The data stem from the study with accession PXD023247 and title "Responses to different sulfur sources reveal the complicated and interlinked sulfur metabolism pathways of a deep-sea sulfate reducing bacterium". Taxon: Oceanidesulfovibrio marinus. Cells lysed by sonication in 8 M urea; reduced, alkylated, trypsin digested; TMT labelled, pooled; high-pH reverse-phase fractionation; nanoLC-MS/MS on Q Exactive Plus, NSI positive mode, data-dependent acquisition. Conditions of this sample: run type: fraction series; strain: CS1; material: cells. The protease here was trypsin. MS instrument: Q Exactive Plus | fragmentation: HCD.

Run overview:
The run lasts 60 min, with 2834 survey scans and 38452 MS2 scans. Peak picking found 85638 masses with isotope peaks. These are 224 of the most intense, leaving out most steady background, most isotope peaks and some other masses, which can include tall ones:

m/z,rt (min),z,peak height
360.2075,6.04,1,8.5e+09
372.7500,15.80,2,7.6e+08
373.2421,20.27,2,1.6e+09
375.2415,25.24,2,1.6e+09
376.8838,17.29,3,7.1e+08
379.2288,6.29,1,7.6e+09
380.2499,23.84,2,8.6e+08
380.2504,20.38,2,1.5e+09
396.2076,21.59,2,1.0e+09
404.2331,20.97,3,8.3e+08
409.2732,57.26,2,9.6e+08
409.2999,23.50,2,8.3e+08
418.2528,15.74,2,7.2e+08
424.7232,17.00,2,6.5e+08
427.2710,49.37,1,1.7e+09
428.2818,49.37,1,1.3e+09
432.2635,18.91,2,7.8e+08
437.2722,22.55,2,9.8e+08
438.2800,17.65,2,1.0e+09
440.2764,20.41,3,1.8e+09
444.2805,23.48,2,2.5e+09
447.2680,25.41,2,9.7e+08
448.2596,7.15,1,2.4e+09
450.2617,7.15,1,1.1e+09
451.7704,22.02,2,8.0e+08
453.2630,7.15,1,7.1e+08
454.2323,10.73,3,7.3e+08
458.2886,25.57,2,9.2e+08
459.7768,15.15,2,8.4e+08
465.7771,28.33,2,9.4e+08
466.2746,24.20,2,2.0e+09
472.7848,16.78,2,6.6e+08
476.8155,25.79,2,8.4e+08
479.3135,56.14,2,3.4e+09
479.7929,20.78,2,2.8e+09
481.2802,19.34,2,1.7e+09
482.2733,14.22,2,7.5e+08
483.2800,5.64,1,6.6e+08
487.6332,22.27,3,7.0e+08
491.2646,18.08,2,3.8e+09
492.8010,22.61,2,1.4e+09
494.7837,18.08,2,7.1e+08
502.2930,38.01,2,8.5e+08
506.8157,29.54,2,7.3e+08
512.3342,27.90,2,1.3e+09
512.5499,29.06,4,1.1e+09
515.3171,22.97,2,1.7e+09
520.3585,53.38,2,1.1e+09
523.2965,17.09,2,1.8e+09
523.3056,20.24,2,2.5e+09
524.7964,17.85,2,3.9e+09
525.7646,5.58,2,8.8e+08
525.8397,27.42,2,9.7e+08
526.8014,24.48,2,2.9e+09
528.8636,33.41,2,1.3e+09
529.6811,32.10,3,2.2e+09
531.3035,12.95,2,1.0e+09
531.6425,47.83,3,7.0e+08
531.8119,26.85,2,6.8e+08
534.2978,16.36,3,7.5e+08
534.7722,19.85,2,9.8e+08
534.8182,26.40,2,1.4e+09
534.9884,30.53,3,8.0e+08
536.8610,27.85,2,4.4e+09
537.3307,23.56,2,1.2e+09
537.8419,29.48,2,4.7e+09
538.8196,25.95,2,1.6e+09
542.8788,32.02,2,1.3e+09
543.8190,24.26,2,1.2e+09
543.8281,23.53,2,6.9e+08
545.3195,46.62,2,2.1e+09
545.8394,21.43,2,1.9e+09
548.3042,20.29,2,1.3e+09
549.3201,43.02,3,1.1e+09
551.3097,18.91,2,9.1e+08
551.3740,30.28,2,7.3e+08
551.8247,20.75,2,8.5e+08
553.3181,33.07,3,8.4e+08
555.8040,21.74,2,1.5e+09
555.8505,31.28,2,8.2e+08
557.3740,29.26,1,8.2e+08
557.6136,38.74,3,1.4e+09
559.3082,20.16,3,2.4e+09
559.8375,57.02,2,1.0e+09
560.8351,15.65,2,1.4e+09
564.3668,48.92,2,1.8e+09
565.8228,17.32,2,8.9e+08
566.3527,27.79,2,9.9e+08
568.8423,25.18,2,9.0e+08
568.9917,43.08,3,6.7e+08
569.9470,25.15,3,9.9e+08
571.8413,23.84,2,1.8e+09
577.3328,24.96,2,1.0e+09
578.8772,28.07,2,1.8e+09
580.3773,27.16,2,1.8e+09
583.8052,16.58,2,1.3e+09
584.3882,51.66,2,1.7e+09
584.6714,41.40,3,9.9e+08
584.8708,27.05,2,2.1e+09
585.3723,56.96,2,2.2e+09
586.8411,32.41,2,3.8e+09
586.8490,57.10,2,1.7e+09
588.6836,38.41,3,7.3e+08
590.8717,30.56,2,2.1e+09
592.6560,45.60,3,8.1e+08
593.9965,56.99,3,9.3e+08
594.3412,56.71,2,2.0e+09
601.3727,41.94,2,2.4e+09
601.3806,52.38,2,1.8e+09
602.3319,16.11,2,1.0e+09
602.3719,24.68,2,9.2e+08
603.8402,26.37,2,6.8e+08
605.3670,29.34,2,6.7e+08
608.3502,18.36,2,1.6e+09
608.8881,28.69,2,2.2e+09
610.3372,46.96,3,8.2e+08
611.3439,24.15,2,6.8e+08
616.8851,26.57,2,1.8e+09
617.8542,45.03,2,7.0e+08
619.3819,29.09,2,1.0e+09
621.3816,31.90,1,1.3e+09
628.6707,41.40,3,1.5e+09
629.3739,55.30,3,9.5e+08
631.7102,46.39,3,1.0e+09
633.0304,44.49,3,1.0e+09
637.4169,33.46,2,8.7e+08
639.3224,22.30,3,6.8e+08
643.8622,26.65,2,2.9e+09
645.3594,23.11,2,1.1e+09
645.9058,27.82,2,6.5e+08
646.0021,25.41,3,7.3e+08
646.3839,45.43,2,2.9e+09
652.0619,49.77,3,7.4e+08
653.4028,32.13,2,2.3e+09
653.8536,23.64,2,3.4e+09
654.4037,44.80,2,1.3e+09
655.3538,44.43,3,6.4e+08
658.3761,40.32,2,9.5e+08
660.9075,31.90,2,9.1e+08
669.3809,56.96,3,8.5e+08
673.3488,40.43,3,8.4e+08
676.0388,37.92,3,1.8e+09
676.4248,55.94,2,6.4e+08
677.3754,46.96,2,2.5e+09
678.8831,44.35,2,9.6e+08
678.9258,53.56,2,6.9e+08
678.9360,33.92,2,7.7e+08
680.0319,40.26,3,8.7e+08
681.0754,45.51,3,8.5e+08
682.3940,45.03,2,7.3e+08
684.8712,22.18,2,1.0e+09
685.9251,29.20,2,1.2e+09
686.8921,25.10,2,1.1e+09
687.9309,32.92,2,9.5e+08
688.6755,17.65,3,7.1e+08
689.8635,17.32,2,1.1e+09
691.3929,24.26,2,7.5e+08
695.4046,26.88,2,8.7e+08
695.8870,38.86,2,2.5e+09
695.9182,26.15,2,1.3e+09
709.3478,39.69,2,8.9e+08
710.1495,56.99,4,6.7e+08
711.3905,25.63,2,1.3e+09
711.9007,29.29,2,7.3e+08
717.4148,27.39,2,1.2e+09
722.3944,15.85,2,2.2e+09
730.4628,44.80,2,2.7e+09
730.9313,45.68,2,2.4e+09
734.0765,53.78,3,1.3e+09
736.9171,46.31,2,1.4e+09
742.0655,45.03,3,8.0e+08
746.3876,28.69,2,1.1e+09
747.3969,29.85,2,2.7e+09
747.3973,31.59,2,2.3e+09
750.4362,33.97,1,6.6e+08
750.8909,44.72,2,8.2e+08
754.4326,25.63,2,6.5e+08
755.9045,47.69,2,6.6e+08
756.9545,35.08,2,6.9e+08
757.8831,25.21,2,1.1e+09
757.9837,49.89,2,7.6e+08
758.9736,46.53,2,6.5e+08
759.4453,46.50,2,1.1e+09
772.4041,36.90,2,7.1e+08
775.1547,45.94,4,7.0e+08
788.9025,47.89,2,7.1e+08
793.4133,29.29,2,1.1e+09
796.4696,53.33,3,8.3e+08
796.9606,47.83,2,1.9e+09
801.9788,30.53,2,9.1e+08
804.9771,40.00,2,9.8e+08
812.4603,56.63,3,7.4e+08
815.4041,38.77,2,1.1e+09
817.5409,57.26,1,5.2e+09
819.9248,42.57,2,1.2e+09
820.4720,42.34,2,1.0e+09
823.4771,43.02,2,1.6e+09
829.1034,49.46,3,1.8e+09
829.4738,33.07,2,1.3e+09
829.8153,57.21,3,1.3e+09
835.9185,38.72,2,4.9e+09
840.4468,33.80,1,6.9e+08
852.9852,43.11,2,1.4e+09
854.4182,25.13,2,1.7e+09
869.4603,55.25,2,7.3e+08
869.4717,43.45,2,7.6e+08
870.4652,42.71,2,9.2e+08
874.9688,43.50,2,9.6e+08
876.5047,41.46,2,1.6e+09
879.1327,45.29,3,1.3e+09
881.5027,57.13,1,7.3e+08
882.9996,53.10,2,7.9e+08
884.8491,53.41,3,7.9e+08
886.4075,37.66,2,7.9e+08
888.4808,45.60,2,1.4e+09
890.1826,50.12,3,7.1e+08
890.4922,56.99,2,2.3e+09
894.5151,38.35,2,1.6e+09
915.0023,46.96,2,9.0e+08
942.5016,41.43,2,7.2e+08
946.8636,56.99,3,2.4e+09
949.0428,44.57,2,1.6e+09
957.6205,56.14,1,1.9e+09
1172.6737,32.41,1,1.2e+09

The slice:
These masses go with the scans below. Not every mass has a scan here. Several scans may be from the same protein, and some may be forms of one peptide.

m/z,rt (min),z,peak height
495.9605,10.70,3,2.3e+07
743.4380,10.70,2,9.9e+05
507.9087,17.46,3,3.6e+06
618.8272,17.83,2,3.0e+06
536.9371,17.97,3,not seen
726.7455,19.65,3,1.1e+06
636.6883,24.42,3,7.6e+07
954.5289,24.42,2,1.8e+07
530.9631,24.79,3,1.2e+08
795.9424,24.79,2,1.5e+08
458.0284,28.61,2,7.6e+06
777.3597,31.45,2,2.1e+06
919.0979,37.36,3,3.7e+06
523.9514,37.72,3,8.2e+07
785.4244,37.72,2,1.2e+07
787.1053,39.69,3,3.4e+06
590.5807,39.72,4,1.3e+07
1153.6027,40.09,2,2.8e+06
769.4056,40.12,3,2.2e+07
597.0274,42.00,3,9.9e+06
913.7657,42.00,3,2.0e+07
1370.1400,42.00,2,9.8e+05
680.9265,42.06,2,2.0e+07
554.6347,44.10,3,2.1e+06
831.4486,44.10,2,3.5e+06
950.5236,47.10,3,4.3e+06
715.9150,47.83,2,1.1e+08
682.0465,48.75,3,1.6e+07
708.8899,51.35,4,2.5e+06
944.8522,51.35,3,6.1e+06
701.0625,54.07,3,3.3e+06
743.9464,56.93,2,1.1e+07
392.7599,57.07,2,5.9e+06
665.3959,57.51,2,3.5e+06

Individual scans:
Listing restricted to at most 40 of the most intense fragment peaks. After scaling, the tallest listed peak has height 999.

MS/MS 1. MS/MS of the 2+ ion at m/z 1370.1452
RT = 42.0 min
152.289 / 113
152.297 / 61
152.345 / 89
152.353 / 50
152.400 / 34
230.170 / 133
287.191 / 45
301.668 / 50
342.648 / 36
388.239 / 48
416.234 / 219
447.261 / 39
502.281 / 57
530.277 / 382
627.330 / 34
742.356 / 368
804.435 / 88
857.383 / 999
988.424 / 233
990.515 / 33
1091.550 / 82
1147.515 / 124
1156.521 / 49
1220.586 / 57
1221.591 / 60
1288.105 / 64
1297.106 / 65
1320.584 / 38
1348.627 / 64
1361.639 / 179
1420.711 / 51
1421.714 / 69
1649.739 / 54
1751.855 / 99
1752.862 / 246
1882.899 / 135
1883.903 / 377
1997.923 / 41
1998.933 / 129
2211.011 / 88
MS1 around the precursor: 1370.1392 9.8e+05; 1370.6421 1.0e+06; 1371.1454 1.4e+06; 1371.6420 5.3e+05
Peak annotations: y4 = 447.261 | y7 +NSR = 804.435 | y10 +TGE = 1091.550 | y11 +E = 1220.586 | y13 +TV = 1420.711 | y16 +PAY = 1751.855 | y17 +M = 1882.899 | y18 +D = 1997.923 | b1 +[TMT6plex]-G = 287.191 | b2 +E = 416.234 | b3 +N = 530.277 | b4 +P = 627.330 | b5 +D = 742.356 | b6 +D = 857.383 | b7 +M = 988.424 | b9 +PA = 1156.521 | a2 = 388.239 | a3 = 502.281 | precursor-NH3++ = 1361.639 | tag ion = 230.170 | y11 13C = 1221.591 | y13 13C = 1421.714
Top candidate: [TMT6plex]-GENPDDMPAYTVETGENSRPIAF, firm
Protein: Tyrosine--tRNA ligase (tyrS, A0A6P1ZFN9)

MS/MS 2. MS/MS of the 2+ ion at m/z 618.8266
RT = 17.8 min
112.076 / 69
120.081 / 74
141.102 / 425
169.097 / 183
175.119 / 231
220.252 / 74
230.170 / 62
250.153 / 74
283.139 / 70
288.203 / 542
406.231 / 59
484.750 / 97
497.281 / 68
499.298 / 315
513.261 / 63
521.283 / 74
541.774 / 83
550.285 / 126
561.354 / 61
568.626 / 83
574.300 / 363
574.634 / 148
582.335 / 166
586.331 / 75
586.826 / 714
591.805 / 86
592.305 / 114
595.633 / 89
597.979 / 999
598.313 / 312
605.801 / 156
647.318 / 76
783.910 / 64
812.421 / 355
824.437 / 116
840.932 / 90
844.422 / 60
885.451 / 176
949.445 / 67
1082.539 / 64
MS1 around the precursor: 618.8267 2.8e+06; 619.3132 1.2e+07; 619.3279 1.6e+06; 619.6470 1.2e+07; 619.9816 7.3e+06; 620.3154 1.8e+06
Peak annotations: none
Top candidate: no confident match

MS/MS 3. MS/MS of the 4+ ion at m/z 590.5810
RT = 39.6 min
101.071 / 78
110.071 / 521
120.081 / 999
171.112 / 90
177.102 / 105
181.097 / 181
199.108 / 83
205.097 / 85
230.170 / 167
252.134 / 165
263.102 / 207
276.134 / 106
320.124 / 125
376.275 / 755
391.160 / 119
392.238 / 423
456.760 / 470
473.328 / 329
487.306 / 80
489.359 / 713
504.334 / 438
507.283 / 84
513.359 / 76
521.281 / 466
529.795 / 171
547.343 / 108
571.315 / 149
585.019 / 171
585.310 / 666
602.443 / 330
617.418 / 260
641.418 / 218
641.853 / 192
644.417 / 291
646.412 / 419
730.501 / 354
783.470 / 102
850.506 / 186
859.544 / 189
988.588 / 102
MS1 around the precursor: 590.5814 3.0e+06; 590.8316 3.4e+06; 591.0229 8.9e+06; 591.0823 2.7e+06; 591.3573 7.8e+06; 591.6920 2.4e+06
Peak annotations: y1 +K[TMT6plex] = 376.275 | y2 +Q = 504.334 | y3 +I = 617.418 | y4 +L = 730.501 | y13++ = 850.506 | b3 +AGF = 276.134 | b4 +D = 391.160 | y2-NH3 = 487.306 | a2 = 101.071 | GFD internal = 320.124 | imm(H) = 110.071 | imm(F) = 120.081 | tag ion = 230.170
Top candidate: AGFDPTAPDLHLGHTVLIQK[TMT6plex], good
Protein: Tyrosine--tRNA ligase (tyrS, A0A6P1ZFN9)

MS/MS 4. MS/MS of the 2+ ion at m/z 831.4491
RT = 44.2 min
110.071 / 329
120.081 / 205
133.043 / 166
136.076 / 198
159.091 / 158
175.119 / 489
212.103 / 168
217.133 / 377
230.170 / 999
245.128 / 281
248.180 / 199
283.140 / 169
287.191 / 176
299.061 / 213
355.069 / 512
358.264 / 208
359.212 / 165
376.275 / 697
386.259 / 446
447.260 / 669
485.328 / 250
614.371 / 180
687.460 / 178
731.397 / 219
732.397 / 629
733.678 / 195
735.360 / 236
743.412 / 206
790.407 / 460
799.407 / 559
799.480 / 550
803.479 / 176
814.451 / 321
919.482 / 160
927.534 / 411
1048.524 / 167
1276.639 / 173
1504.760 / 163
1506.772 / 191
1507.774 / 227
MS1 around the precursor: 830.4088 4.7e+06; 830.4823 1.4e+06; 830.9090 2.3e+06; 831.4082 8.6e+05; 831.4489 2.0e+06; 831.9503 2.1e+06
Peak annotations: y1 +R = 175.119 | y6 = 735.360 | y8 +AL = 919.482 | y9 +E = 1048.524 | y11 +VE = 1276.639 | b1 +[TMT6plex]-G = 287.191 | b2 +V = 386.259 | b3 +V = 485.328 | b4 +E = 614.371 | b5 +E = 743.412 | b6 +A = 814.451 | b7 +L = 927.534 | a2 = 358.264 | PNA internal = 283.140 | imm(F) = 120.081 | tag ion = 230.170
Top candidate: [TMT6plex]-GVVEEALPNAMFR, firm
Protein: Translation initiation factor IF-1 (infA, A0A6P1ZG19)

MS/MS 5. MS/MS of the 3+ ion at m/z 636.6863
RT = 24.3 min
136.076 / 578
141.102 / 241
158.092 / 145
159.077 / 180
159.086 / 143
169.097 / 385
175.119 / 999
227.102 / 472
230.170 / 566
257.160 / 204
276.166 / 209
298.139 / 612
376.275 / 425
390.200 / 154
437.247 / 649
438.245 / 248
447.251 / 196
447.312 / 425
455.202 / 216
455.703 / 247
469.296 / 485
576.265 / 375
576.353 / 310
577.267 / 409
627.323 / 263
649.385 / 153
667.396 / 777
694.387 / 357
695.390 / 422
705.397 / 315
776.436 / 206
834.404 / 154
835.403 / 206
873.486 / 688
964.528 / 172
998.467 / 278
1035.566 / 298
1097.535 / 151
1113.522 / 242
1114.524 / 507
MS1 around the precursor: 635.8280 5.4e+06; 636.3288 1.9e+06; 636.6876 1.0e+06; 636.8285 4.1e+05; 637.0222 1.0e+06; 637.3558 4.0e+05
Peak annotations: y1 +K[TMT6plex] = 376.275 | y2 +A = 447.312 | y3 +E = 576.353 | y4 +E = 705.397 | y5 +A = 776.436 | y6 +P = 873.486 | y6++ = 437.247 | b3 +[TMT6plex]-PAA = 469.296 | b5 +PT = 667.396 | b8 +PEA = 964.528 | b9 +A = 1035.566 | b5-H2O = 649.385 | PEA internal = 298.139 | tag ion = 230.170
Top candidate: [TMT6plex]-PAAPTPEAAPAEEAK[TMT6plex], firm
Protein: Large ribosomal subunit protein bL17 (rplQ, A0ABX6NBQ7)

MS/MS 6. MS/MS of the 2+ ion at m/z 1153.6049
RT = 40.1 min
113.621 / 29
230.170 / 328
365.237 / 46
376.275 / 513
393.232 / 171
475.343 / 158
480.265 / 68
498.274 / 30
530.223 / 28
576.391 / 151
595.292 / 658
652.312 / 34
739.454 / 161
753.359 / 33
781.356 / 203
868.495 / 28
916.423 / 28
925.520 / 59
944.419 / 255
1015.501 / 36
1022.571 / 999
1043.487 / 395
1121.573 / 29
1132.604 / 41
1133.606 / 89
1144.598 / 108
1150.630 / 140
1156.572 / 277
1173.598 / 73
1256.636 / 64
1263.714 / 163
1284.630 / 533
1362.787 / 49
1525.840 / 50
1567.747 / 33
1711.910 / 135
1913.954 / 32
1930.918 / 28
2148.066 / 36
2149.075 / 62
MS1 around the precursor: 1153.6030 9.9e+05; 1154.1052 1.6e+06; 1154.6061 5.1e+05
Peak annotations: y1 +K[TMT6plex] = 376.275 | y2 +V = 475.343 | y3 +T = 576.391 | y4 +Y = 739.454 | y5 +E = 868.495 | y6 +G = 925.520 | y7 +P = 1022.571 | y8 +Q = 1150.630 | y9 +L = 1263.714 | y10 +V = 1362.787 | y11 +Y = 1525.840 | y13 +GE = 1711.910 | y15 +SD = 1913.954 | b1 +[TMT6plex]-Y = 393.232 | b2 +S = 480.265 | b3 +D = 595.292 | b4 +G = 652.312 | b5 +E = 781.356 | b6 +Y = 944.419 | b7 +V = 1043.487 | b8 +L = 1156.572 | b9 +Q = 1284.630 | b12 +PGE = 1567.747 | b15 +YTV = 1930.918 | y8-NH3 = 1133.606 | a1 = 365.237 | a5 = 753.359 | a6 = 916.423 | a9 = 1256.636 | precursor-H2O++ = 1144.598 | tag ion = 230.170
Top candidate: [TMT6plex]-YSDGEYVLQPGEYTVK[TMT6plex], firm
Protein: Tyrosine--tRNA ligase (tyrS, A0A6P1ZFN9)

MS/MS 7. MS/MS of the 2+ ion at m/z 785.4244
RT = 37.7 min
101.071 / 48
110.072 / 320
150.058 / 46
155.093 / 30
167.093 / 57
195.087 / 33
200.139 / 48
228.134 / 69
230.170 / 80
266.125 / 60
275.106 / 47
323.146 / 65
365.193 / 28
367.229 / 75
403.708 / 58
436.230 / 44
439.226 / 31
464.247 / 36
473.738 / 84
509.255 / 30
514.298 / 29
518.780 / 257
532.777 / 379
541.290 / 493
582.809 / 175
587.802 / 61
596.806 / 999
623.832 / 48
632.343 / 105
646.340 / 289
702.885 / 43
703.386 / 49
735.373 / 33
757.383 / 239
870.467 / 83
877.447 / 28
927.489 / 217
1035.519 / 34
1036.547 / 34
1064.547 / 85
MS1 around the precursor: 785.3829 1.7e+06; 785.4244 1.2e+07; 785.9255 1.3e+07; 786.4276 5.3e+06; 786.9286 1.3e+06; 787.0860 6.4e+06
Peak annotations: b1 +[TMT6plex]-H = 367.229 | b2 +F = 514.298 | b4 +QD = 757.383 | b5 +L = 870.467 | b6 +G = 927.489 | b6++ = 464.247 | b7 +H = 1064.547 | b7++ = 532.777 | b8++ +Q = 596.806 | b9++ +V = 646.340 | b10++ +I = 702.885 | b8-H2O++ = 587.802 | a7 = 1036.547 | GH-CO internal = 167.093 | GH internal = 195.087 | QV-CO internal = 200.139 | QV internal = 228.134 | HQ internal = 266.125 | GHQ internal = 323.146 | HQV internal = 365.193 | LGHQ internal = 436.230 | imm(Q) = 101.071 | imm(H) = 110.072 | tag ion = 230.170 | b10++ 13C = 703.386
Top candidate: [TMT6plex]-HFQDLGHQVIF, firm
Protein: Tyrosine--tRNA ligase (tyrS, A0A6P1ZFN9)

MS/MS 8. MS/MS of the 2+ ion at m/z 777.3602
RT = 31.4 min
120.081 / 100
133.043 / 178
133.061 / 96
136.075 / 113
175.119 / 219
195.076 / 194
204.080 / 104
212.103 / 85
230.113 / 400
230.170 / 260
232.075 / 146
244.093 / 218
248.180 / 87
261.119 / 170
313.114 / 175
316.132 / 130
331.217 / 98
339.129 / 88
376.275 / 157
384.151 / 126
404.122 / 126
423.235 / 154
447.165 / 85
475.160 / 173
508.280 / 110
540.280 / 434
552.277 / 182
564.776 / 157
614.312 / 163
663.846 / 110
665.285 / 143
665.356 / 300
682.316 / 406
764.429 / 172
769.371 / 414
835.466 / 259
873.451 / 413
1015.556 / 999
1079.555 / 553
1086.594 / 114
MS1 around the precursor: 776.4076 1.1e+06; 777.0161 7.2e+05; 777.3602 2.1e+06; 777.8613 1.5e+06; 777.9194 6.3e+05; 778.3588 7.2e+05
Peak annotations: y1 +R = 175.119 | y3 +FT = 423.235 | y4 +E = 552.277 | y5 +I = 665.356 | y6 +V = 764.429 | y7 +A = 835.466 | y9 +PM[Oxidation] = 1079.555 | y9++ = 540.280 | b3 +AGD = 244.093 | b4 +C[Carbamidomethyl] = 404.122 | b5 +A = 475.160 | y9-CH4SO = 1015.556 | y9-CH4SO++ = 508.280 | y10-CH4SO = 1086.594 | a5 = 447.165 | APM[Oxidation] internal = 316.132 | imm(F) = 120.081 | imm(C(cam)) = 133.043
Top candidate: AGDC[Carbamidomethyl]APM[Oxidation]AVIEFTR, firm
Protein: Large ribosomal subunit protein bL17 (rplQ, A0ABX6NBQ7)

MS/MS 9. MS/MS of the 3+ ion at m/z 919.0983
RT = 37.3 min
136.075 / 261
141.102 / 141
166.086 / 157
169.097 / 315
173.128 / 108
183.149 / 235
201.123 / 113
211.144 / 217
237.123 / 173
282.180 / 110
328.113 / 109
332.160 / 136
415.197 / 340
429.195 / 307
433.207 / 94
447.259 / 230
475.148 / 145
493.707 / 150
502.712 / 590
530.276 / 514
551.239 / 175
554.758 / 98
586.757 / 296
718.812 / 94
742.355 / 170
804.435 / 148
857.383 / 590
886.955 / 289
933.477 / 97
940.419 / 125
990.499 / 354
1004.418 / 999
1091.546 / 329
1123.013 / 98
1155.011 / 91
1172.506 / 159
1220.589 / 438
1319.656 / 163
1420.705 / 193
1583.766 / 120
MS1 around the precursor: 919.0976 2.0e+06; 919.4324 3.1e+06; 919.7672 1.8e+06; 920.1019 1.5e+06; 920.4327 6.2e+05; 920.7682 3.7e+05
Relative to scan 1, the neutral mass is about 16.00 Da heavier. Recurring here: that scan's b3, b5, b6, y4, y7, y10, y11 and y13. Moved by the same mass: scan 1's b7 to 1004.418, b9 to 1172.506.
Peak annotations: y1 +F = 166.086 | y2 +A = 237.123 | y4 +PI = 447.259 | y7 +NSR = 804.435 | y8 +E = 933.477 | y9 +G = 990.499 | y10 +T = 1091.546 | y11 +E = 1220.589 | y12 +V = 1319.656 | y13 +T = 1420.705 | y14 +Y = 1583.766 | b3 +[TMT6plex]-GEN = 530.276 | b5 +PD = 742.355 | b6 +D = 857.383 | b7 +M[Oxidation] = 1004.418 | b9 +PA = 1172.506 | b19++ = 1155.011 | b7-CH4SO = 940.419 | PA-CO internal = 141.102 | PA internal = 169.097 | TV-CO internal = 173.128 | PI-CO internal = 183.149 | TV internal = 201.123 | PI internal = 211.144 | PIA internal = 282.180 | PDD internal = 328.113 | PAY internal = 332.160 | PAYT internal = 433.207 | PDDM[Oxidation] internal = 475.148 | imm(Y) = 136.075
Top candidate: [TMT6plex]-GENPDDM[Oxidation]PAYTVETGENSRPIAF, firm
Protein: Tyrosine--tRNA ligase (tyrS, A0A6P1ZFN9)

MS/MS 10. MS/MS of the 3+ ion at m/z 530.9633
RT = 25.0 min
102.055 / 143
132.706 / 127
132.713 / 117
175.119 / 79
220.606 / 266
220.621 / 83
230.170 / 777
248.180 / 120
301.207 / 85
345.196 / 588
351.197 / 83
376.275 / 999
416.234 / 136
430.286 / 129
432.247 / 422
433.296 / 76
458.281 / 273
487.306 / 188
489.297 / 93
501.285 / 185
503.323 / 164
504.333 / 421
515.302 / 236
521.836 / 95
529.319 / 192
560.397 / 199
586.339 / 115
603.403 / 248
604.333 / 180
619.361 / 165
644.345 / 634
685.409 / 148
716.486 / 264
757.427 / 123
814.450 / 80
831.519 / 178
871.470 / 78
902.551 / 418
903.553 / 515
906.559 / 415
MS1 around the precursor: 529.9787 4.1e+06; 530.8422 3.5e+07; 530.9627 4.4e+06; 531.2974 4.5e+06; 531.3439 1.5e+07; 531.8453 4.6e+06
Peak annotations: y1 +K[TMT6plex] = 376.275 | y2 +Q = 504.333 | y3 +D = 619.361 | b1 +[TMT6plex]-A = 301.207 | b2 +D = 416.234 | b3 +V = 515.302 | b4 +E = 644.345 | b5 +L = 757.427 | b6 +G = 814.450 | b7 +G = 871.470 | a3 = 487.306 | imm(E) = 102.055 | tag ion = 230.170
Top candidate: [TMT6plex]-ADVELGGTDQK[TMT6plex], firm
Protein: Tyrosine--tRNA ligase (tyrS, A0A6P1ZFN9)

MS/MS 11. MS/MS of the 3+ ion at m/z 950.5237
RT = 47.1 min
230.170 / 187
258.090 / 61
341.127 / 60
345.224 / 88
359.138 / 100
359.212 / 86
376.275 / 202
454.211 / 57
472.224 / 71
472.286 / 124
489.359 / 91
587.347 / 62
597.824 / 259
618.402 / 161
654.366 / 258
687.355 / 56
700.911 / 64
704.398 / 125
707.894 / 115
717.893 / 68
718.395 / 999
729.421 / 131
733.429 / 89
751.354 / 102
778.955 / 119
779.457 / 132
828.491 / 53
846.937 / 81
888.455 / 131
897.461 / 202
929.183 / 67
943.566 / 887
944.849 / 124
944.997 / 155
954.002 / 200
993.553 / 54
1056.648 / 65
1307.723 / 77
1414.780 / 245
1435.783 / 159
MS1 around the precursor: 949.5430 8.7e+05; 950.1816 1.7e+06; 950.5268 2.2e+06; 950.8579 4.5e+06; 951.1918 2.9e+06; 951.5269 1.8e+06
Peak annotations: y6 = 751.354 | b7++ = 587.347 | b9++ +LN = 700.911 | b10++ +G = 729.421 | b11++ +V = 778.955 | b12++ +V = 828.491 | y6-CH4SO = 687.355 | tag ion = 230.170 | b11++ 13C = 779.457
Top candidate: [TMT6plex]-AK[TMT6plex]EEGISLNGVVEEALPNAM[Oxidation]FR with an M+1 precursor, fair
Protein: Translation initiation factor IF-1 (infA, A0A6P1ZG19), if the peptide is right

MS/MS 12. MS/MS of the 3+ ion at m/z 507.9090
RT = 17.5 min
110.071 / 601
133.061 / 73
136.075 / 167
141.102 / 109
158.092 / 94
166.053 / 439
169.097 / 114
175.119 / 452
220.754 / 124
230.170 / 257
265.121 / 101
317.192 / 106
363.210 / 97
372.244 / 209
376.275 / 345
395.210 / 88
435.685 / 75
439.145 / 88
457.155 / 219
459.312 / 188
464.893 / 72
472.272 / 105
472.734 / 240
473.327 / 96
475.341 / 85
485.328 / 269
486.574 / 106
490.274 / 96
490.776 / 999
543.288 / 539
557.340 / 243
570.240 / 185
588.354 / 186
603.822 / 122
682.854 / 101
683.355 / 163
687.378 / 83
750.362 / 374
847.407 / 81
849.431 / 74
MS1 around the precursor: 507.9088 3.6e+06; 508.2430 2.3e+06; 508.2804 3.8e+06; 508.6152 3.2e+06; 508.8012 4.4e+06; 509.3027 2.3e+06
Peak annotations: none
Top candidate: unassigned

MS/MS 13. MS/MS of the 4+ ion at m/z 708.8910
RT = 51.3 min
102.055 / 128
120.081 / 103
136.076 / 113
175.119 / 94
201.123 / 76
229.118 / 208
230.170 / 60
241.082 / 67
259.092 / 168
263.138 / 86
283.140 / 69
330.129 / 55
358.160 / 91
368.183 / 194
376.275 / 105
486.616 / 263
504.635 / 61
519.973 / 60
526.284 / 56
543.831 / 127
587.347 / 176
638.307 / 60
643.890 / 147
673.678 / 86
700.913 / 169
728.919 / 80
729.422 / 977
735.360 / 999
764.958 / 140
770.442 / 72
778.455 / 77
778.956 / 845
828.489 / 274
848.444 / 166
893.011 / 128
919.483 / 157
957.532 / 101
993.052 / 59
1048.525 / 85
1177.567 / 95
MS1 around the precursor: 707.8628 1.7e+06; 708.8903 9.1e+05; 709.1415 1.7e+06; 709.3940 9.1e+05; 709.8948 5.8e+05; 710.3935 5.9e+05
Against scan 4, this peptide measures about 1170.65 Da heavier. Shared peaks include scan 4's y1, y6, y8 and y9.
Peak annotations: y1 +R = 175.119 | y5 = 638.307 | y6 +P = 735.360 | y6++ = 368.183 | y7 +L = 848.444 | y8 +A = 919.483 | y9 +E = 1048.525 | y10 +E = 1177.567 | b6++ = 543.831 | b7++ +S = 587.347 | b8++ +L = 643.890 | b9++ +N = 700.913 | b10++ +G = 729.422 | b11++ +V = 778.956 | b12++ +V = 828.489 | b13++ +E = 893.011 | b14++ +E = 957.532 | b15++ +A = 993.052 | b11-NH3++ = 770.442 | IS internal = 201.123 | VE internal = 229.118 | EE-H2O internal = 241.082 | EE internal = 259.092 | PNA internal = 283.140 | EEA internal = 330.129 | VEE internal = 358.160 | imm(E) = 102.055 | imm(F) = 120.081 | tag ion = 230.170
Top candidate: [TMT6plex]-AK[TMT6plex]EEGISLNGVVEEALPNAMFR, firm
Protein: Translation initiation factor IF-1 (infA, A0A6P1ZG19)

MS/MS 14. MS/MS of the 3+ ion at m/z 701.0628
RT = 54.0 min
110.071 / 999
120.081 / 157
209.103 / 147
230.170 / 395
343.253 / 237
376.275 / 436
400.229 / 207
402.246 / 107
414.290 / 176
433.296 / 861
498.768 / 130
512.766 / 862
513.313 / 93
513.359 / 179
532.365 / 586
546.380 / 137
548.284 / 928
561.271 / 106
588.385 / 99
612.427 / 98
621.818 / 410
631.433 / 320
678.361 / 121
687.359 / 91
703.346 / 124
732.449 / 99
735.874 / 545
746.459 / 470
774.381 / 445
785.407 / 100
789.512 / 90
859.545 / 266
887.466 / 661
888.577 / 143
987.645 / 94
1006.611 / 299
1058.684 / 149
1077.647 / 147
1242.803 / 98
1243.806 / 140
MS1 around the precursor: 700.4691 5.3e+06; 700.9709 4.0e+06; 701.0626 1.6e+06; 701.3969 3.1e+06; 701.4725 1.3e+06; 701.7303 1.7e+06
Peak annotations: y1 +K[TMT6plex] = 376.275 | y2 +G = 433.296 | y3 +V = 532.365 | y4 +V = 631.433 | y5 +D = 746.459 | y6 +L = 859.545 | y7 +F = 1006.611 | y8 +A = 1077.647 | b3 +[TMT6plex]-TDD = 561.271 | b5 +AA = 703.346 | b6 +A = 774.381 | b7 +L = 887.466 | b8++ +H = 512.766 | b9++ +A = 548.284 | b10++ +F = 621.818 | b11++ +L = 678.361 | b12++ +D = 735.874 | b13++ +V = 785.407 | HA internal = 209.103 | imm(H) = 110.071 | imm(F) = 120.081 | tag ion = 230.170
Top candidate: [TMT6plex]-TDDAAALHAFLDVVGK[TMT6plex], firm
Protein: LysR family transcriptional regulator (E8L03_05620, A0ABX6NDM1)

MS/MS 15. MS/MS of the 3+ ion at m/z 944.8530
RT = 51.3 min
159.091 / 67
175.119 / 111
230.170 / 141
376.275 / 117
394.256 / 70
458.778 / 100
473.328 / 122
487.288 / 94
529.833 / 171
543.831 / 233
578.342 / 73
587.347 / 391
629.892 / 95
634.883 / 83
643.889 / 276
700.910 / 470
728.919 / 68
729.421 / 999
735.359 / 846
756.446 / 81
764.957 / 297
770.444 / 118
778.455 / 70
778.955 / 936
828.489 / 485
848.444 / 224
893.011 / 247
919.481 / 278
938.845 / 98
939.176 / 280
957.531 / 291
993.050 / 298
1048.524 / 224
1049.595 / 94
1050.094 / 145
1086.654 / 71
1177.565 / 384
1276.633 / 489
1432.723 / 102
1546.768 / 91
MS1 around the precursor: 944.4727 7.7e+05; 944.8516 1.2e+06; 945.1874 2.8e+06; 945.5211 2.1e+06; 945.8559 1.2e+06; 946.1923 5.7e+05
Same neutral mass as scan 13, in a different charge state and at about the same time. The peaks in common include scan 13's b14++, b15++, y1, y6, y7, y8, y9 and y10.
Peak annotations: y1 +R = 175.119 | y6 = 735.359 | y7 +L = 848.444 | y8 +A = 919.481 | y9 +E = 1048.524 | y10 +E = 1177.565 | y11 +V = 1276.633 | y13 +GV = 1432.723 | y14 +N = 1546.768 | b3++ +[TMT6plex]-AK[TMT6plex]E = 394.256 | b4++ +E = 458.778 | b5++ +G = 487.288 | b6 +I = 1086.654 | b6++ = 543.831 | b7++ +S = 587.347 | b8++ +L = 643.889 | b9++ +N = 700.910 | b10++ +G = 729.421 | b11++ +V = 778.955 | b12++ +V = 828.489 | b13++ +E = 893.011 | b14++ +E = 957.531 | b15++ +A = 993.050 | b16++ +L = 1049.595 | b7-H2O++ = 578.342 | b8-H2O++ = 634.883 | b11-NH3++ = 770.444 | precursor-H2O+++ = 938.845 | precursor-NH3+++ = 939.176 | tag ion = 230.170 | b16++ 13C = 1050.094
Top candidate: [TMT6plex]-AK[TMT6plex]EEGISLNGVVEEALPNAMFR, firm
Protein: Translation initiation factor IF-1 (infA, A0A6P1ZG19)

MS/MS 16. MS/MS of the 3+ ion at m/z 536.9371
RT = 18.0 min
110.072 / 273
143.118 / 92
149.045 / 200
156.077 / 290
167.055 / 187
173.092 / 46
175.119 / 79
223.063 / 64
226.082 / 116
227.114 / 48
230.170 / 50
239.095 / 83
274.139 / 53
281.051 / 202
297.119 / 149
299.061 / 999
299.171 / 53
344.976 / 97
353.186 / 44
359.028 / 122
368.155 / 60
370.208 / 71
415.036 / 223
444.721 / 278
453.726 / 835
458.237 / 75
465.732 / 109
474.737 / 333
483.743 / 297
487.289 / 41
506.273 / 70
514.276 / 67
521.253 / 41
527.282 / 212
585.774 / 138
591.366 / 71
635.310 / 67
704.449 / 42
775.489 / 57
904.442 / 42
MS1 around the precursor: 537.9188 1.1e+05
Peak annotations: y1 +H = 156.077 | y2 +A = 227.114 | y6++ = 353.186 | b6 = 904.442 | b7++ +H = 521.253 | b8++ +E = 585.774 | b9++ +V = 635.310 | imm(H) = 110.072 | tag ion = 230.170
Top candidate: [TMT6plex]-C[Carbamidomethyl]TLENGHEVLAH, fair
Protein: Translation initiation factor IF-1 (infA, A0A6P1ZG19), if the peptide is right

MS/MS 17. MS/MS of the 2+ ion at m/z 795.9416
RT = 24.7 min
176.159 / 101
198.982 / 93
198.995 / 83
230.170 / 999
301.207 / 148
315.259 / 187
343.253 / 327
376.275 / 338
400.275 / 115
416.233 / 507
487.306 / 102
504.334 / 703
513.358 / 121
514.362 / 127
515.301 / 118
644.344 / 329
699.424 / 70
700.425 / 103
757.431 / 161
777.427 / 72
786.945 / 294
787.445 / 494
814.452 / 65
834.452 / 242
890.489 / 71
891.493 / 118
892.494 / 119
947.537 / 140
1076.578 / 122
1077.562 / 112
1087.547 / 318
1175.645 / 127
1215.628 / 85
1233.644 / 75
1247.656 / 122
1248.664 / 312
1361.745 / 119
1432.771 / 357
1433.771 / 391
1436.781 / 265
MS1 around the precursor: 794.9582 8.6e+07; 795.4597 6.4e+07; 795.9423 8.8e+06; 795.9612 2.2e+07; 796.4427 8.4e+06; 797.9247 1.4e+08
The same neutral mass as scan 10, in a different charge state and at about the same time. Shared peaks include that scan's b1, b2, b3, b4, b5, b6, y1 and y2.
Peak annotations: y1 +K[TMT6plex] = 376.275 | y2 +Q = 504.334 | y5 +GTD = 777.427 | y6 +G = 834.452 | y7 +L = 947.537 | y8 +E = 1076.578 | y9 +V = 1175.645 | b1 +[TMT6plex]-A = 301.207 | b2 +D = 416.233 | b3 +V = 515.301 | b4 +E = 644.344 | b5 +L = 757.431 | b6 +G = 814.452 | b9 +GTD = 1087.547 | a3 = 487.306 | tag ion = 230.170
Top candidate: [TMT6plex]-ADVELGGTDQK[TMT6plex], firm
Protein: Tyrosine--tRNA ligase (tyrS, A0A6P1ZFN9)

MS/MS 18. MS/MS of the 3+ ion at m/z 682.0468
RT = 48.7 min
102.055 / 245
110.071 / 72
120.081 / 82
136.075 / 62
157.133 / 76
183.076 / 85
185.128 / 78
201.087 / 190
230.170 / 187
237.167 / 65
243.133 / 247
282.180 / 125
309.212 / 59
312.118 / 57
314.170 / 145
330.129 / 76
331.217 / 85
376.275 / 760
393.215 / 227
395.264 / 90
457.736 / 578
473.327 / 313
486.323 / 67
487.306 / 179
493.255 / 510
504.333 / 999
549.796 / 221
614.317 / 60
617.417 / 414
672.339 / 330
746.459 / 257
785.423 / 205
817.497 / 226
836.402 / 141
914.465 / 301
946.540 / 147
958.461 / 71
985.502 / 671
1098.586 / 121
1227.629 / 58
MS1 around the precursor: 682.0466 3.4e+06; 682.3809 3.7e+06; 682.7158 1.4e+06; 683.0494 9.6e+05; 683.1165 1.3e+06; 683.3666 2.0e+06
Peak annotations: none
Top candidate: unknown

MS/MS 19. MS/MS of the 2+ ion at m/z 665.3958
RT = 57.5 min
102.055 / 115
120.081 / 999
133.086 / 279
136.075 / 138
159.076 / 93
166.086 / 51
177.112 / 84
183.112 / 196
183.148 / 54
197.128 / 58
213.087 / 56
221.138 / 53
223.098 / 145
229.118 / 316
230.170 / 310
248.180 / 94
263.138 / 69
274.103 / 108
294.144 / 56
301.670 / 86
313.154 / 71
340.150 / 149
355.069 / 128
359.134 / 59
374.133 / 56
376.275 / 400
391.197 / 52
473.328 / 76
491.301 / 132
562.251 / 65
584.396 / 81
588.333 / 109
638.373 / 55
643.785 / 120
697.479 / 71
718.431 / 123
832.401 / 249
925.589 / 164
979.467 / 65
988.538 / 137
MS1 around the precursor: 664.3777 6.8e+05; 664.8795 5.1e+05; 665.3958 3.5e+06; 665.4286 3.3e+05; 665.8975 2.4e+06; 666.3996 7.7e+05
Peak annotations: b4 = 584.396 | b5 +L = 697.479 | b7 +LD = 925.589 | y3-H2O = 274.103 | tag ion = 230.170
Top candidate: [TMT6plex]-LIGALLDIGTD, fair
Protein: Hpt domain-containing protein (DQK91_12825, A0A6P1ZEW7), if the peptide is right
Probable second peptide in the scan: [TMT6plex]-GGPFEDFFNNFDK[TMT6plex], charge 3, m/z 664.67; its peaks: y1 = 376.275 | y2 = 491.301 | b4 = 588.333 | y3 = 638.373 | b6 = 832.401 | b7 = 979.467

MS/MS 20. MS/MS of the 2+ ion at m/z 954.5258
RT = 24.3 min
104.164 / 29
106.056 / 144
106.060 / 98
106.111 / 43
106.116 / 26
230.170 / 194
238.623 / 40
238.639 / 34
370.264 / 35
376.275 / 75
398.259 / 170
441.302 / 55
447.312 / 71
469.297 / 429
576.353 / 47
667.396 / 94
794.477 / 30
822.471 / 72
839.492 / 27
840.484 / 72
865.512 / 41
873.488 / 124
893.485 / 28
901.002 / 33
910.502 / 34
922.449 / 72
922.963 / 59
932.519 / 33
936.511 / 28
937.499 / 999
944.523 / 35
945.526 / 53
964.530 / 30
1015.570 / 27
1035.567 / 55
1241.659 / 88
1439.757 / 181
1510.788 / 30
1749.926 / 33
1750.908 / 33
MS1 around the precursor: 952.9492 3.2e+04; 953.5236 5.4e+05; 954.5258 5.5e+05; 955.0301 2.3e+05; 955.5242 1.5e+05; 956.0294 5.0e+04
The same neutral mass as scan 5, in a different charge state and at about the same time. Shared peaks include that scan's b3, b5, b8, b9, y1, y2, y3 and y6.
Peak annotations: y1 +K[TMT6plex] = 376.275 | y2 +A = 447.312 | y3 +E = 576.353 | y6 +PAE = 873.488 | y7 +A = 944.523 | y8 +A = 1015.570 | y10 +PE = 1241.659 | y12 +PT = 1439.757 | y13 +A = 1510.788 | b2 +[TMT6plex]-PA = 398.259 | b3 +A = 469.297 | b5 +PT = 667.396 | b7 +PE = 893.485 | b8 +A = 964.530 | b9 +A = 1035.567 | a2 = 370.264 | a3 = 441.302 | precursor-H2O++ = 945.526 | tag ion = 230.170
Top candidate: [TMT6plex]-PAAPTPEAAPAEEAK[TMT6plex], firm
Protein: Large ribosomal subunit protein bL17 (rplQ, A0ABX6NBQ7)

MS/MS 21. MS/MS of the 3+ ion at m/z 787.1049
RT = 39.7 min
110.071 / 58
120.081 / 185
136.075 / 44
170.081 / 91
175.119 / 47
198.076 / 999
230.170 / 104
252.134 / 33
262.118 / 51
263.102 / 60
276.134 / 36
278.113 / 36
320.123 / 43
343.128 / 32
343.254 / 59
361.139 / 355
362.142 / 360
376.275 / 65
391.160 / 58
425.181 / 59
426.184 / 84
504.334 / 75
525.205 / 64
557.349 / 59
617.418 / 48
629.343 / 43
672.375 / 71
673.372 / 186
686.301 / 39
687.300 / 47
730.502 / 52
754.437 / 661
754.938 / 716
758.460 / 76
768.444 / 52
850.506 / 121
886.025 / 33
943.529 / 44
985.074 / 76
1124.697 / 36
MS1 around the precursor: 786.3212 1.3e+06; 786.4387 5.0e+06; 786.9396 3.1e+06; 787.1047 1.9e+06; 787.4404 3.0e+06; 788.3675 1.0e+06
The same neutral mass as scan 3, at another charge and at about the same time. Shared peaks include scan 3's b3, b4, y1, y2, y3, y4 and y13++.
Peak annotations: y1 +K[TMT6plex] = 376.275 | y2 +Q = 504.334 | y3 +I = 617.418 | y4 +L = 730.502 | y8 = 1124.697 | y13++ = 850.506 | y14++ +A = 886.025 | y16++ +PT = 985.074 | b3 +AGF = 276.134 | b4 +D = 391.160 | imm(H) = 110.071 | imm(F) = 120.081 | tag ion = 230.170
Top candidate: AGFDPTAPDLHLGHTVLIQK[TMT6plex], good
Protein: Tyrosine--tRNA ligase (tyrS, A0A6P1ZFN9)

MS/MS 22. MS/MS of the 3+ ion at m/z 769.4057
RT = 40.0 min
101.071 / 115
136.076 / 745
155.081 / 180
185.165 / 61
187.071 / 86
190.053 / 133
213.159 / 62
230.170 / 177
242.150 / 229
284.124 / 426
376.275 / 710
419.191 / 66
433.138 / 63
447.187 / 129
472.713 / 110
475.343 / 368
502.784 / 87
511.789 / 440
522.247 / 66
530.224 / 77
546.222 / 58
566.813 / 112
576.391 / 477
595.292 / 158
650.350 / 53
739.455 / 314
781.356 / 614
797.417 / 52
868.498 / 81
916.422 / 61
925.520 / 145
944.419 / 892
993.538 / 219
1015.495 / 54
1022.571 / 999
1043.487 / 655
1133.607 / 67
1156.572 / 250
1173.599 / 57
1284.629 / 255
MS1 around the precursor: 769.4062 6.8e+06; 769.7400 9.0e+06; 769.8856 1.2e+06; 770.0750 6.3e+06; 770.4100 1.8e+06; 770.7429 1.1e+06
The same neutral mass as scan 6, at another charge and at about the same time. The peaks in common include scan 6's b9, y1, y2, y3, y4, y5, y6 and y7.
Peak annotations: y1 +K[TMT6plex] = 376.275 | y2 +V = 475.343 | y3 +T = 576.391 | y4 +Y = 739.455 | y5 +E = 868.498 | y6 +G = 925.520 | y7 +P = 1022.571 | y7++ = 511.789 | b3 +[TMT6plex]-YSD = 595.292 | b5 +GE = 781.356 | b6 +Y = 944.419 | b7 +V = 1043.487 | b8 +L = 1156.572 | b9 +Q = 1284.629 | y7-H2O++ = 502.784 | y8-NH3 = 1133.607 | y8-H2O++ = 566.813 | a6 = 916.422 | a7 = 1015.495 | PG internal = 155.081 | VL-CO internal = 185.165 | GE internal = 187.071 | VL internal = 213.159 | LQ internal = 242.150 | PGE internal = 284.124 | PGEY internal = 447.187 | imm(Q) = 101.071 | imm(Y) = 136.076 | tag ion = 230.170
Top candidate: [TMT6plex]-YSDGEYVLQPGEYTVK[TMT6plex], firm
Protein: Tyrosine--tRNA ligase (tyrS, A0A6P1ZFN9)

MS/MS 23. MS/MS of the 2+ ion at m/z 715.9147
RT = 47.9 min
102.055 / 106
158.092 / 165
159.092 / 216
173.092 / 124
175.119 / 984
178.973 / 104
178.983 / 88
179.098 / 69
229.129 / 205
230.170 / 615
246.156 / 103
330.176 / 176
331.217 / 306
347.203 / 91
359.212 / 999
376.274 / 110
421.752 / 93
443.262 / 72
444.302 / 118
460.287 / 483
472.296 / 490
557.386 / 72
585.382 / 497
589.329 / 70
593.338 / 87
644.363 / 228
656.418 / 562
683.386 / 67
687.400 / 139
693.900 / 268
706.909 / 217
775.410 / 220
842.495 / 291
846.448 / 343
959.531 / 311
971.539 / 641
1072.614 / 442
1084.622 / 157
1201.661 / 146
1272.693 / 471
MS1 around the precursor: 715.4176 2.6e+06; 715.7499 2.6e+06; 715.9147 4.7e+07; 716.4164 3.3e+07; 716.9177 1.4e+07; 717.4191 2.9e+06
Peak annotations: y1 +R = 175.119 | y2 +A = 246.156 | y3 +T = 347.203 | y4 +I = 460.287 | y5 +E = 589.329 | y6 +W = 775.410 | y7 +A = 846.448 | y8 +L = 959.531 | y9 +L = 1072.614 | b1 +[TMT6plex]-E = 359.212 | b2 +L = 472.296 | b3 +L = 585.382 | b4 +A = 656.418 | b5 +W = 842.495 | b6 +E = 971.539 | b7 +I = 1084.622 | y1-NH3 = 158.092 | y2-NH3 = 229.129 | y3-NH3 = 330.176 | y4-NH3 = 443.262 | a1 = 331.217 | a2 = 444.302 | a3 = 557.386 | precursor-H2O++ = 706.909 | TA internal = 173.092 | imm(E) = 102.055 | imm(W) = 159.092 | tag ion = 230.170
Top candidate: [TMT6plex]-ELLAWEITAR, firm
Protein: Tyrosine--tRNA ligase (tyrS, A0A6P1ZFN9)

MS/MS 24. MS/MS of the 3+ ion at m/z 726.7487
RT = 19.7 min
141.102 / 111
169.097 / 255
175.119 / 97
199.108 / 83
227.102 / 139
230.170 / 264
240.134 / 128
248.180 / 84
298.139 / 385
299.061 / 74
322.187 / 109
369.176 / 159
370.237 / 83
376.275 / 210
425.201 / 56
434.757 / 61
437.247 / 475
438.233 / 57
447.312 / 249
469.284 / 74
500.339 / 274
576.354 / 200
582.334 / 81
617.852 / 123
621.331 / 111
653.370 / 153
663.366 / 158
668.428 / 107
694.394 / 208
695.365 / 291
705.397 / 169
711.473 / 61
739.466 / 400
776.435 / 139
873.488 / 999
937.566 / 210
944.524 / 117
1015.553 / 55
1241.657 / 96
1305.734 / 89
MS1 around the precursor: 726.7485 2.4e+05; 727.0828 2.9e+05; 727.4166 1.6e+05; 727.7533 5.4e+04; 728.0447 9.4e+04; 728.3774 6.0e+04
Relative to scan 5, this peptide measures about 270.19 Da heavier. The peaks in common include that scan's y1, y2, y3, y4, y5, y6 and y6++. Moved by the same mass: scan 5's b5 to 937.566 (b8 here), b9 to 1305.734 (b12 here).
Peak annotations: y1 +K[TMT6plex] = 376.275 | y2 +A = 447.312 | y3 +E = 576.354 | y4 +E = 705.397 | y5 +A = 776.435 | y6 +P = 873.488 | y6++ = 437.247 | y7 +A = 944.524 | y8 +A = 1015.553 | y10 +PE = 1241.657 | y10++ = 621.331 | b3 +AAK[TMT6plex] = 500.339 | b5 +PA = 668.428 | b6 +A = 739.466 | b6++ = 370.237 | b8 +PT = 937.566 | b8++ = 469.284 | b10++ +PE = 582.334 | b11++ +A = 617.852 | b12 +A = 1305.734 | b12++ = 653.370 | a6 = 711.473 | PA-CO internal = 141.102 | PA internal = 169.097 | PT internal = 199.108 | PE internal = 227.102 | PAA internal = 240.134 | PEA internal = 298.139 | PEAA internal = 369.176 | PTPE internal = 425.201 | PAAPT internal = 438.233 | tag ion = 230.170
Top candidate: AAK[TMT6plex]PAAPTPEAAPAEEAK[TMT6plex], good
Protein: Large ribosomal subunit protein bL17 (rplQ, A0ABX6NBQ7)

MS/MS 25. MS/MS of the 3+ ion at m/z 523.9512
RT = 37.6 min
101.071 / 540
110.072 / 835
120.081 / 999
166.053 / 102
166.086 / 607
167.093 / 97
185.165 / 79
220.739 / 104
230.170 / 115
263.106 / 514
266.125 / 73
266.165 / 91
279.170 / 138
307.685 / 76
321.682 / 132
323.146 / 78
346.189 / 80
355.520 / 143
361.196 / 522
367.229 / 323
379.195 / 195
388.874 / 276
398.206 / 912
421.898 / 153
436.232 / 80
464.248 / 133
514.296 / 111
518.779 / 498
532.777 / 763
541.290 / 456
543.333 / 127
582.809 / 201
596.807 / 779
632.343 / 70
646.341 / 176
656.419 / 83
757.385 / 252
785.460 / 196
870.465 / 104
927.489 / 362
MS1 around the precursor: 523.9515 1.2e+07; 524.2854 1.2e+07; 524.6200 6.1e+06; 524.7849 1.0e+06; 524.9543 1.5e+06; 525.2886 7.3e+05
Same neutral mass as scan 7, at another charge and at about the same time. Shared peaks include that scan's b2, b4, b5, b6, b6++, b7++, b8++ and b9++.
Peak annotations: y1 +F = 166.086 | y2 +I = 279.170 | b1 +[TMT6plex]-H = 367.229 | b2 +F = 514.296 | b3++ +Q = 321.682 | b4 +D = 757.385 | b4++ = 379.195 | b5 +L = 870.465 | b6 +G = 927.489 | b6++ = 464.248 | b7++ +H = 532.777 | b8++ +Q = 596.807 | b9++ +V = 646.341 | HQ internal = 266.125 | GHQ internal = 323.146 | LGHQ internal = 436.232 | imm(Q) = 101.071 | imm(H) = 110.072 | imm(F) = 120.081 | tag ion = 230.170
Top candidate: [TMT6plex]-HFQDLGHQVIF, firm
Protein: Tyrosine--tRNA ligase (tyrS, A0A6P1ZFN9)

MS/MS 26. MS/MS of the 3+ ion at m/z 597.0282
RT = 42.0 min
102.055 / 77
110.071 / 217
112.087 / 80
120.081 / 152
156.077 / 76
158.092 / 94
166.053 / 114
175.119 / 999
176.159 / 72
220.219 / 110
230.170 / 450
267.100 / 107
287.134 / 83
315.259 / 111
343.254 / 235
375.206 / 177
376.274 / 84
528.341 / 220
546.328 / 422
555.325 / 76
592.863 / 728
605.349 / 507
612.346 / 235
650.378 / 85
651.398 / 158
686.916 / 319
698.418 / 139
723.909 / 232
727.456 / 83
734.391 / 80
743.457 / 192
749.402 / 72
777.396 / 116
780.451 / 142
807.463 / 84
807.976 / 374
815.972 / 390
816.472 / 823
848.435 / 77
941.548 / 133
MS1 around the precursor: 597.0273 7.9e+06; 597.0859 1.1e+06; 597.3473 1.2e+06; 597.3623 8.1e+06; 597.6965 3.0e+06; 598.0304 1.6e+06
Peak annotations: y1 +R = 175.119 | y6 = 698.418 | y7++ +K[TMT6plex] = 528.341 | y8++ +E = 592.863 | y9++ +D = 650.378 | y10++ +F = 723.909 | b1 +[TMT6plex]-L = 343.254 | b3 +FD = 605.349 | b4 +E = 734.391 | b5++ +K[TMT6plex] = 546.328 | b7++ +PL = 651.398 | b8++ +A = 686.916 | b9++ +L = 743.457 | b10++ +E = 807.976 | y1-NH3 = 158.092 | y2-NH3 = 287.134 | a1 = 315.259 | FDEK[TMT6plex] internal = 749.402 | imm(E) = 102.055 | imm(R-NH3) = 112.087 | imm(F) = 120.081 | tag ion = 230.170
Top candidate: [TMT6plex]-LFDEK[TMT6plex]PLALER, firm
Protein: LysR family transcriptional regulator (E8L03_05620, A0ABX6NDM1)

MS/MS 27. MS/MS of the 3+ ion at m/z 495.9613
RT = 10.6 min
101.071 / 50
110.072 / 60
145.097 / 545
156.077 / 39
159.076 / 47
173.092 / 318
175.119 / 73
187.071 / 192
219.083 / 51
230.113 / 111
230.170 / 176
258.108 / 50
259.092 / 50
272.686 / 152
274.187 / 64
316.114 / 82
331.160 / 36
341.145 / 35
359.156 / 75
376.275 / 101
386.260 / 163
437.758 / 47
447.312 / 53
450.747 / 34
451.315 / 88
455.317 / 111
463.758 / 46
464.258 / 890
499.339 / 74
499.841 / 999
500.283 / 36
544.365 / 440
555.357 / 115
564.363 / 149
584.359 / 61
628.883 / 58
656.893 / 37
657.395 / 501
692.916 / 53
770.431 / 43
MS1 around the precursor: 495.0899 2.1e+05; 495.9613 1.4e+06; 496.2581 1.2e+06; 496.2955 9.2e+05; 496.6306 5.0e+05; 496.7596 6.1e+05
Peak annotations: y1 +K[TMT6plex] = 376.275 | y2 +A = 447.312 | y3 +P = 544.365 | y3++ = 272.686 | y4++ +K[TMT6plex] = 451.315 | y5++ +P = 499.841 | y6++ +E = 564.363 | y7++ +E = 628.883 | y8++ +G = 657.395 | y9++ +A = 692.916 | b2 +TA = 173.092 | b3 +G = 230.113 | b4 +E = 359.156 | y6-H2O++ = 555.357 | b4-H2O = 341.145 | a2 = 145.097 | a4 = 331.160 | GE-CO internal = 159.076 | GE internal = 187.071 | AGE internal = 258.108 | EE internal = 259.092 | GEE internal = 316.114 | PK[TMT6plex] internal = 455.317 | EPK[TMT6plex] internal = 584.359 | tag ion = 230.170
Top candidate: TAGEEPK[TMT6plex]PAK[TMT6plex], firm
Protein: Large ribosomal subunit protein bL17 (rplQ, A0ABX6NBQ7)

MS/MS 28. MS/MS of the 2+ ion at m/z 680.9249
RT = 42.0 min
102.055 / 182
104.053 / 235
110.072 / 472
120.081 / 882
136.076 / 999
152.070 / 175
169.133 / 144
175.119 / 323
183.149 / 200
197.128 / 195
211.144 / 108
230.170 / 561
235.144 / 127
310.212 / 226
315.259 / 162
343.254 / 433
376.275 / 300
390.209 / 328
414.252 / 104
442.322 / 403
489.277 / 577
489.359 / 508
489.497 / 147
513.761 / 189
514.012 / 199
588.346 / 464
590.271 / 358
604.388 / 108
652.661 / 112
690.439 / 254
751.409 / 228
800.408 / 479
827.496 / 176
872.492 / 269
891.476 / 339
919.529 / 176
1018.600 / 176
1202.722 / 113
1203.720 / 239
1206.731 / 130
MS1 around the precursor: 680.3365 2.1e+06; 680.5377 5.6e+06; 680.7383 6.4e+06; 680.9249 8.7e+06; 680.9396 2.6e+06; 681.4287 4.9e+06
Peak annotations: y1 +K[TMT6plex] = 376.275 | y2 +L = 489.359 | y3 +D = 604.388 | y6 +SVE = 919.529 | y7 +V = 1018.600 | b1 +[TMT6plex]-L = 343.254 | b2 +V = 442.322 | b6 = 872.492 | a1 = 315.259 | imm(E) = 102.055 | tag ion = 230.170
Top candidate: [TMT6plex]-LVSVEDLK[TMT6plex], firm
Protein: GAF domain-containing protein (E8L03_14045, A0ABX6NK19)
Probable second peptide in the scan: [TMT6plex]-LVFTHPFEAGHTM[Oxidation]DM[Oxidation]APVEEFYVVSQR, charge 5, m/z 680.54; its peaks: y1 = 175.119 | y3 = 390.209 | y4 = 489.277 | y5 = 588.346 | b4 = 690.439 | y6 = 751.409 | b5 = 827.496

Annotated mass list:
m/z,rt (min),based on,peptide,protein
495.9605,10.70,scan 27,TAGEEPK[TMT6plex]PAK[TMT6plex],rplQ
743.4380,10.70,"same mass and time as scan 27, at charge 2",TAGEEPK[TMT6plex]PAK[TMT6plex],rplQ
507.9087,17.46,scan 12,unknown,-
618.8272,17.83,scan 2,unknown,-
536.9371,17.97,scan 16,[TMT6plex]-C[Carbamidomethyl]TLENGHEVLAH (uncertain),"infA, if the peptide is right"
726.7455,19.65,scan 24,AAK[TMT6plex]PAAPTPEAAPAEEAK[TMT6plex],rplQ
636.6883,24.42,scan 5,[TMT6plex]-PAAPTPEAAPAEEAK[TMT6plex],rplQ
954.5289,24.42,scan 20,[TMT6plex]-PAAPTPEAAPAEEAK[TMT6plex],rplQ
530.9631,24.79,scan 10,[TMT6plex]-ADVELGGTDQK[TMT6plex],tyrS
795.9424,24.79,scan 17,[TMT6plex]-ADVELGGTDQK[TMT6plex],tyrS
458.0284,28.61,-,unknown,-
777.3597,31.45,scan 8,AGDC[Carbamidomethyl]APM[Oxidation]AVIEFTR,rplQ
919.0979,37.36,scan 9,[TMT6plex]-GENPDDM[Oxidation]PAYTVETGENSRPIAF,tyrS
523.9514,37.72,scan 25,[TMT6plex]-HFQDLGHQVIF,tyrS
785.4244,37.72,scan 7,[TMT6plex]-HFQDLGHQVIF,tyrS
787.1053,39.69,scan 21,AGFDPTAPDLHLGHTVLIQK[TMT6plex],tyrS
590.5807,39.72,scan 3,AGFDPTAPDLHLGHTVLIQK[TMT6plex],tyrS
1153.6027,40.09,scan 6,[TMT6plex]-YSDGEYVLQPGEYTVK[TMT6plex],tyrS
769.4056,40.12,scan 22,[TMT6plex]-YSDGEYVLQPGEYTVK[TMT6plex],tyrS
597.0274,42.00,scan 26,[TMT6plex]-LFDEK[TMT6plex]PLALER,LysR family transcriptional regulator (A0ABX6NDM1)
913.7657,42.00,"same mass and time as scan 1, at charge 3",[TMT6plex]-GENPDDMPAYTVETGENSRPIAF,tyrS
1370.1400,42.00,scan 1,[TMT6plex]-GENPDDMPAYTVETGENSRPIAF,tyrS
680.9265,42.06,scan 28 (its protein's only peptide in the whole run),[TMT6plex]-LVSVEDLK[TMT6plex],GAF domain-containing protein (A0ABX6NK19) (rests on one peptide)
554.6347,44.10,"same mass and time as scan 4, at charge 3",[TMT6plex]-GVVEEALPNAMFR,infA
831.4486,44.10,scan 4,[TMT6plex]-GVVEEALPNAMFR,infA
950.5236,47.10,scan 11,[TMT6plex]-AK[TMT6plex]EEGISLNGVVEEALPNAM[Oxidation]FR with an M+1 precursor (uncertain),"infA, if the peptide is right"
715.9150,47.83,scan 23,[TMT6plex]-ELLAWEITAR,tyrS
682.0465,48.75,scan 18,unknown,-
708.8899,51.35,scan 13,[TMT6plex]-AK[TMT6plex]EEGISLNGVVEEALPNAMFR,infA
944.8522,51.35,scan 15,[TMT6plex]-AK[TMT6plex]EEGISLNGVVEEALPNAMFR,infA
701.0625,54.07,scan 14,[TMT6plex]-TDDAAALHAFLDVVGK[TMT6plex],LysR family transcriptional regulator (A0ABX6NDM1)
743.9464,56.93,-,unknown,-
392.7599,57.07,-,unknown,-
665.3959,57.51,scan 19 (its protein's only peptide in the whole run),[TMT6plex]-LIGALLDIGTD (uncertain),"Hpt domain-containing protein (A0A6P1ZEW7), if the peptide is right (rests on one peptide)"

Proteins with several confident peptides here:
- Scans 1, 3, 6, 7, 9, 10, 17, 21, 22, 23 and 25: 6 peptides of Tyrosine--tRNA ligase (tyrS, A0A6P1ZFN9). These scans cover residues 31-50, 53-63, 175-185, 283-292, 313-335 and 364-379 of its 391 residues.
- Scans 4, 13 and 15: 2 peptides of Translation initiation factor IF-1 (infA, A0A6P1ZG19). These scans cover residues 2-23 of its 72 residues. Scans 11 and 16 may belong here too.
- Scans 5, 8, 20, 24 and 27: 4 peptides of Large ribosomal subunit protein bL17 (rplQ, A0ABX6NBQ7). These scans cover residues 105-128 and 134-151 of its 196 residues.
- Scans 14 and 26: 2 peptides of LysR family transcriptional regulator (E8L03_05620, A0ABX6NDM1). These scans cover residues 148-158 and 276-291 of its 297 residues.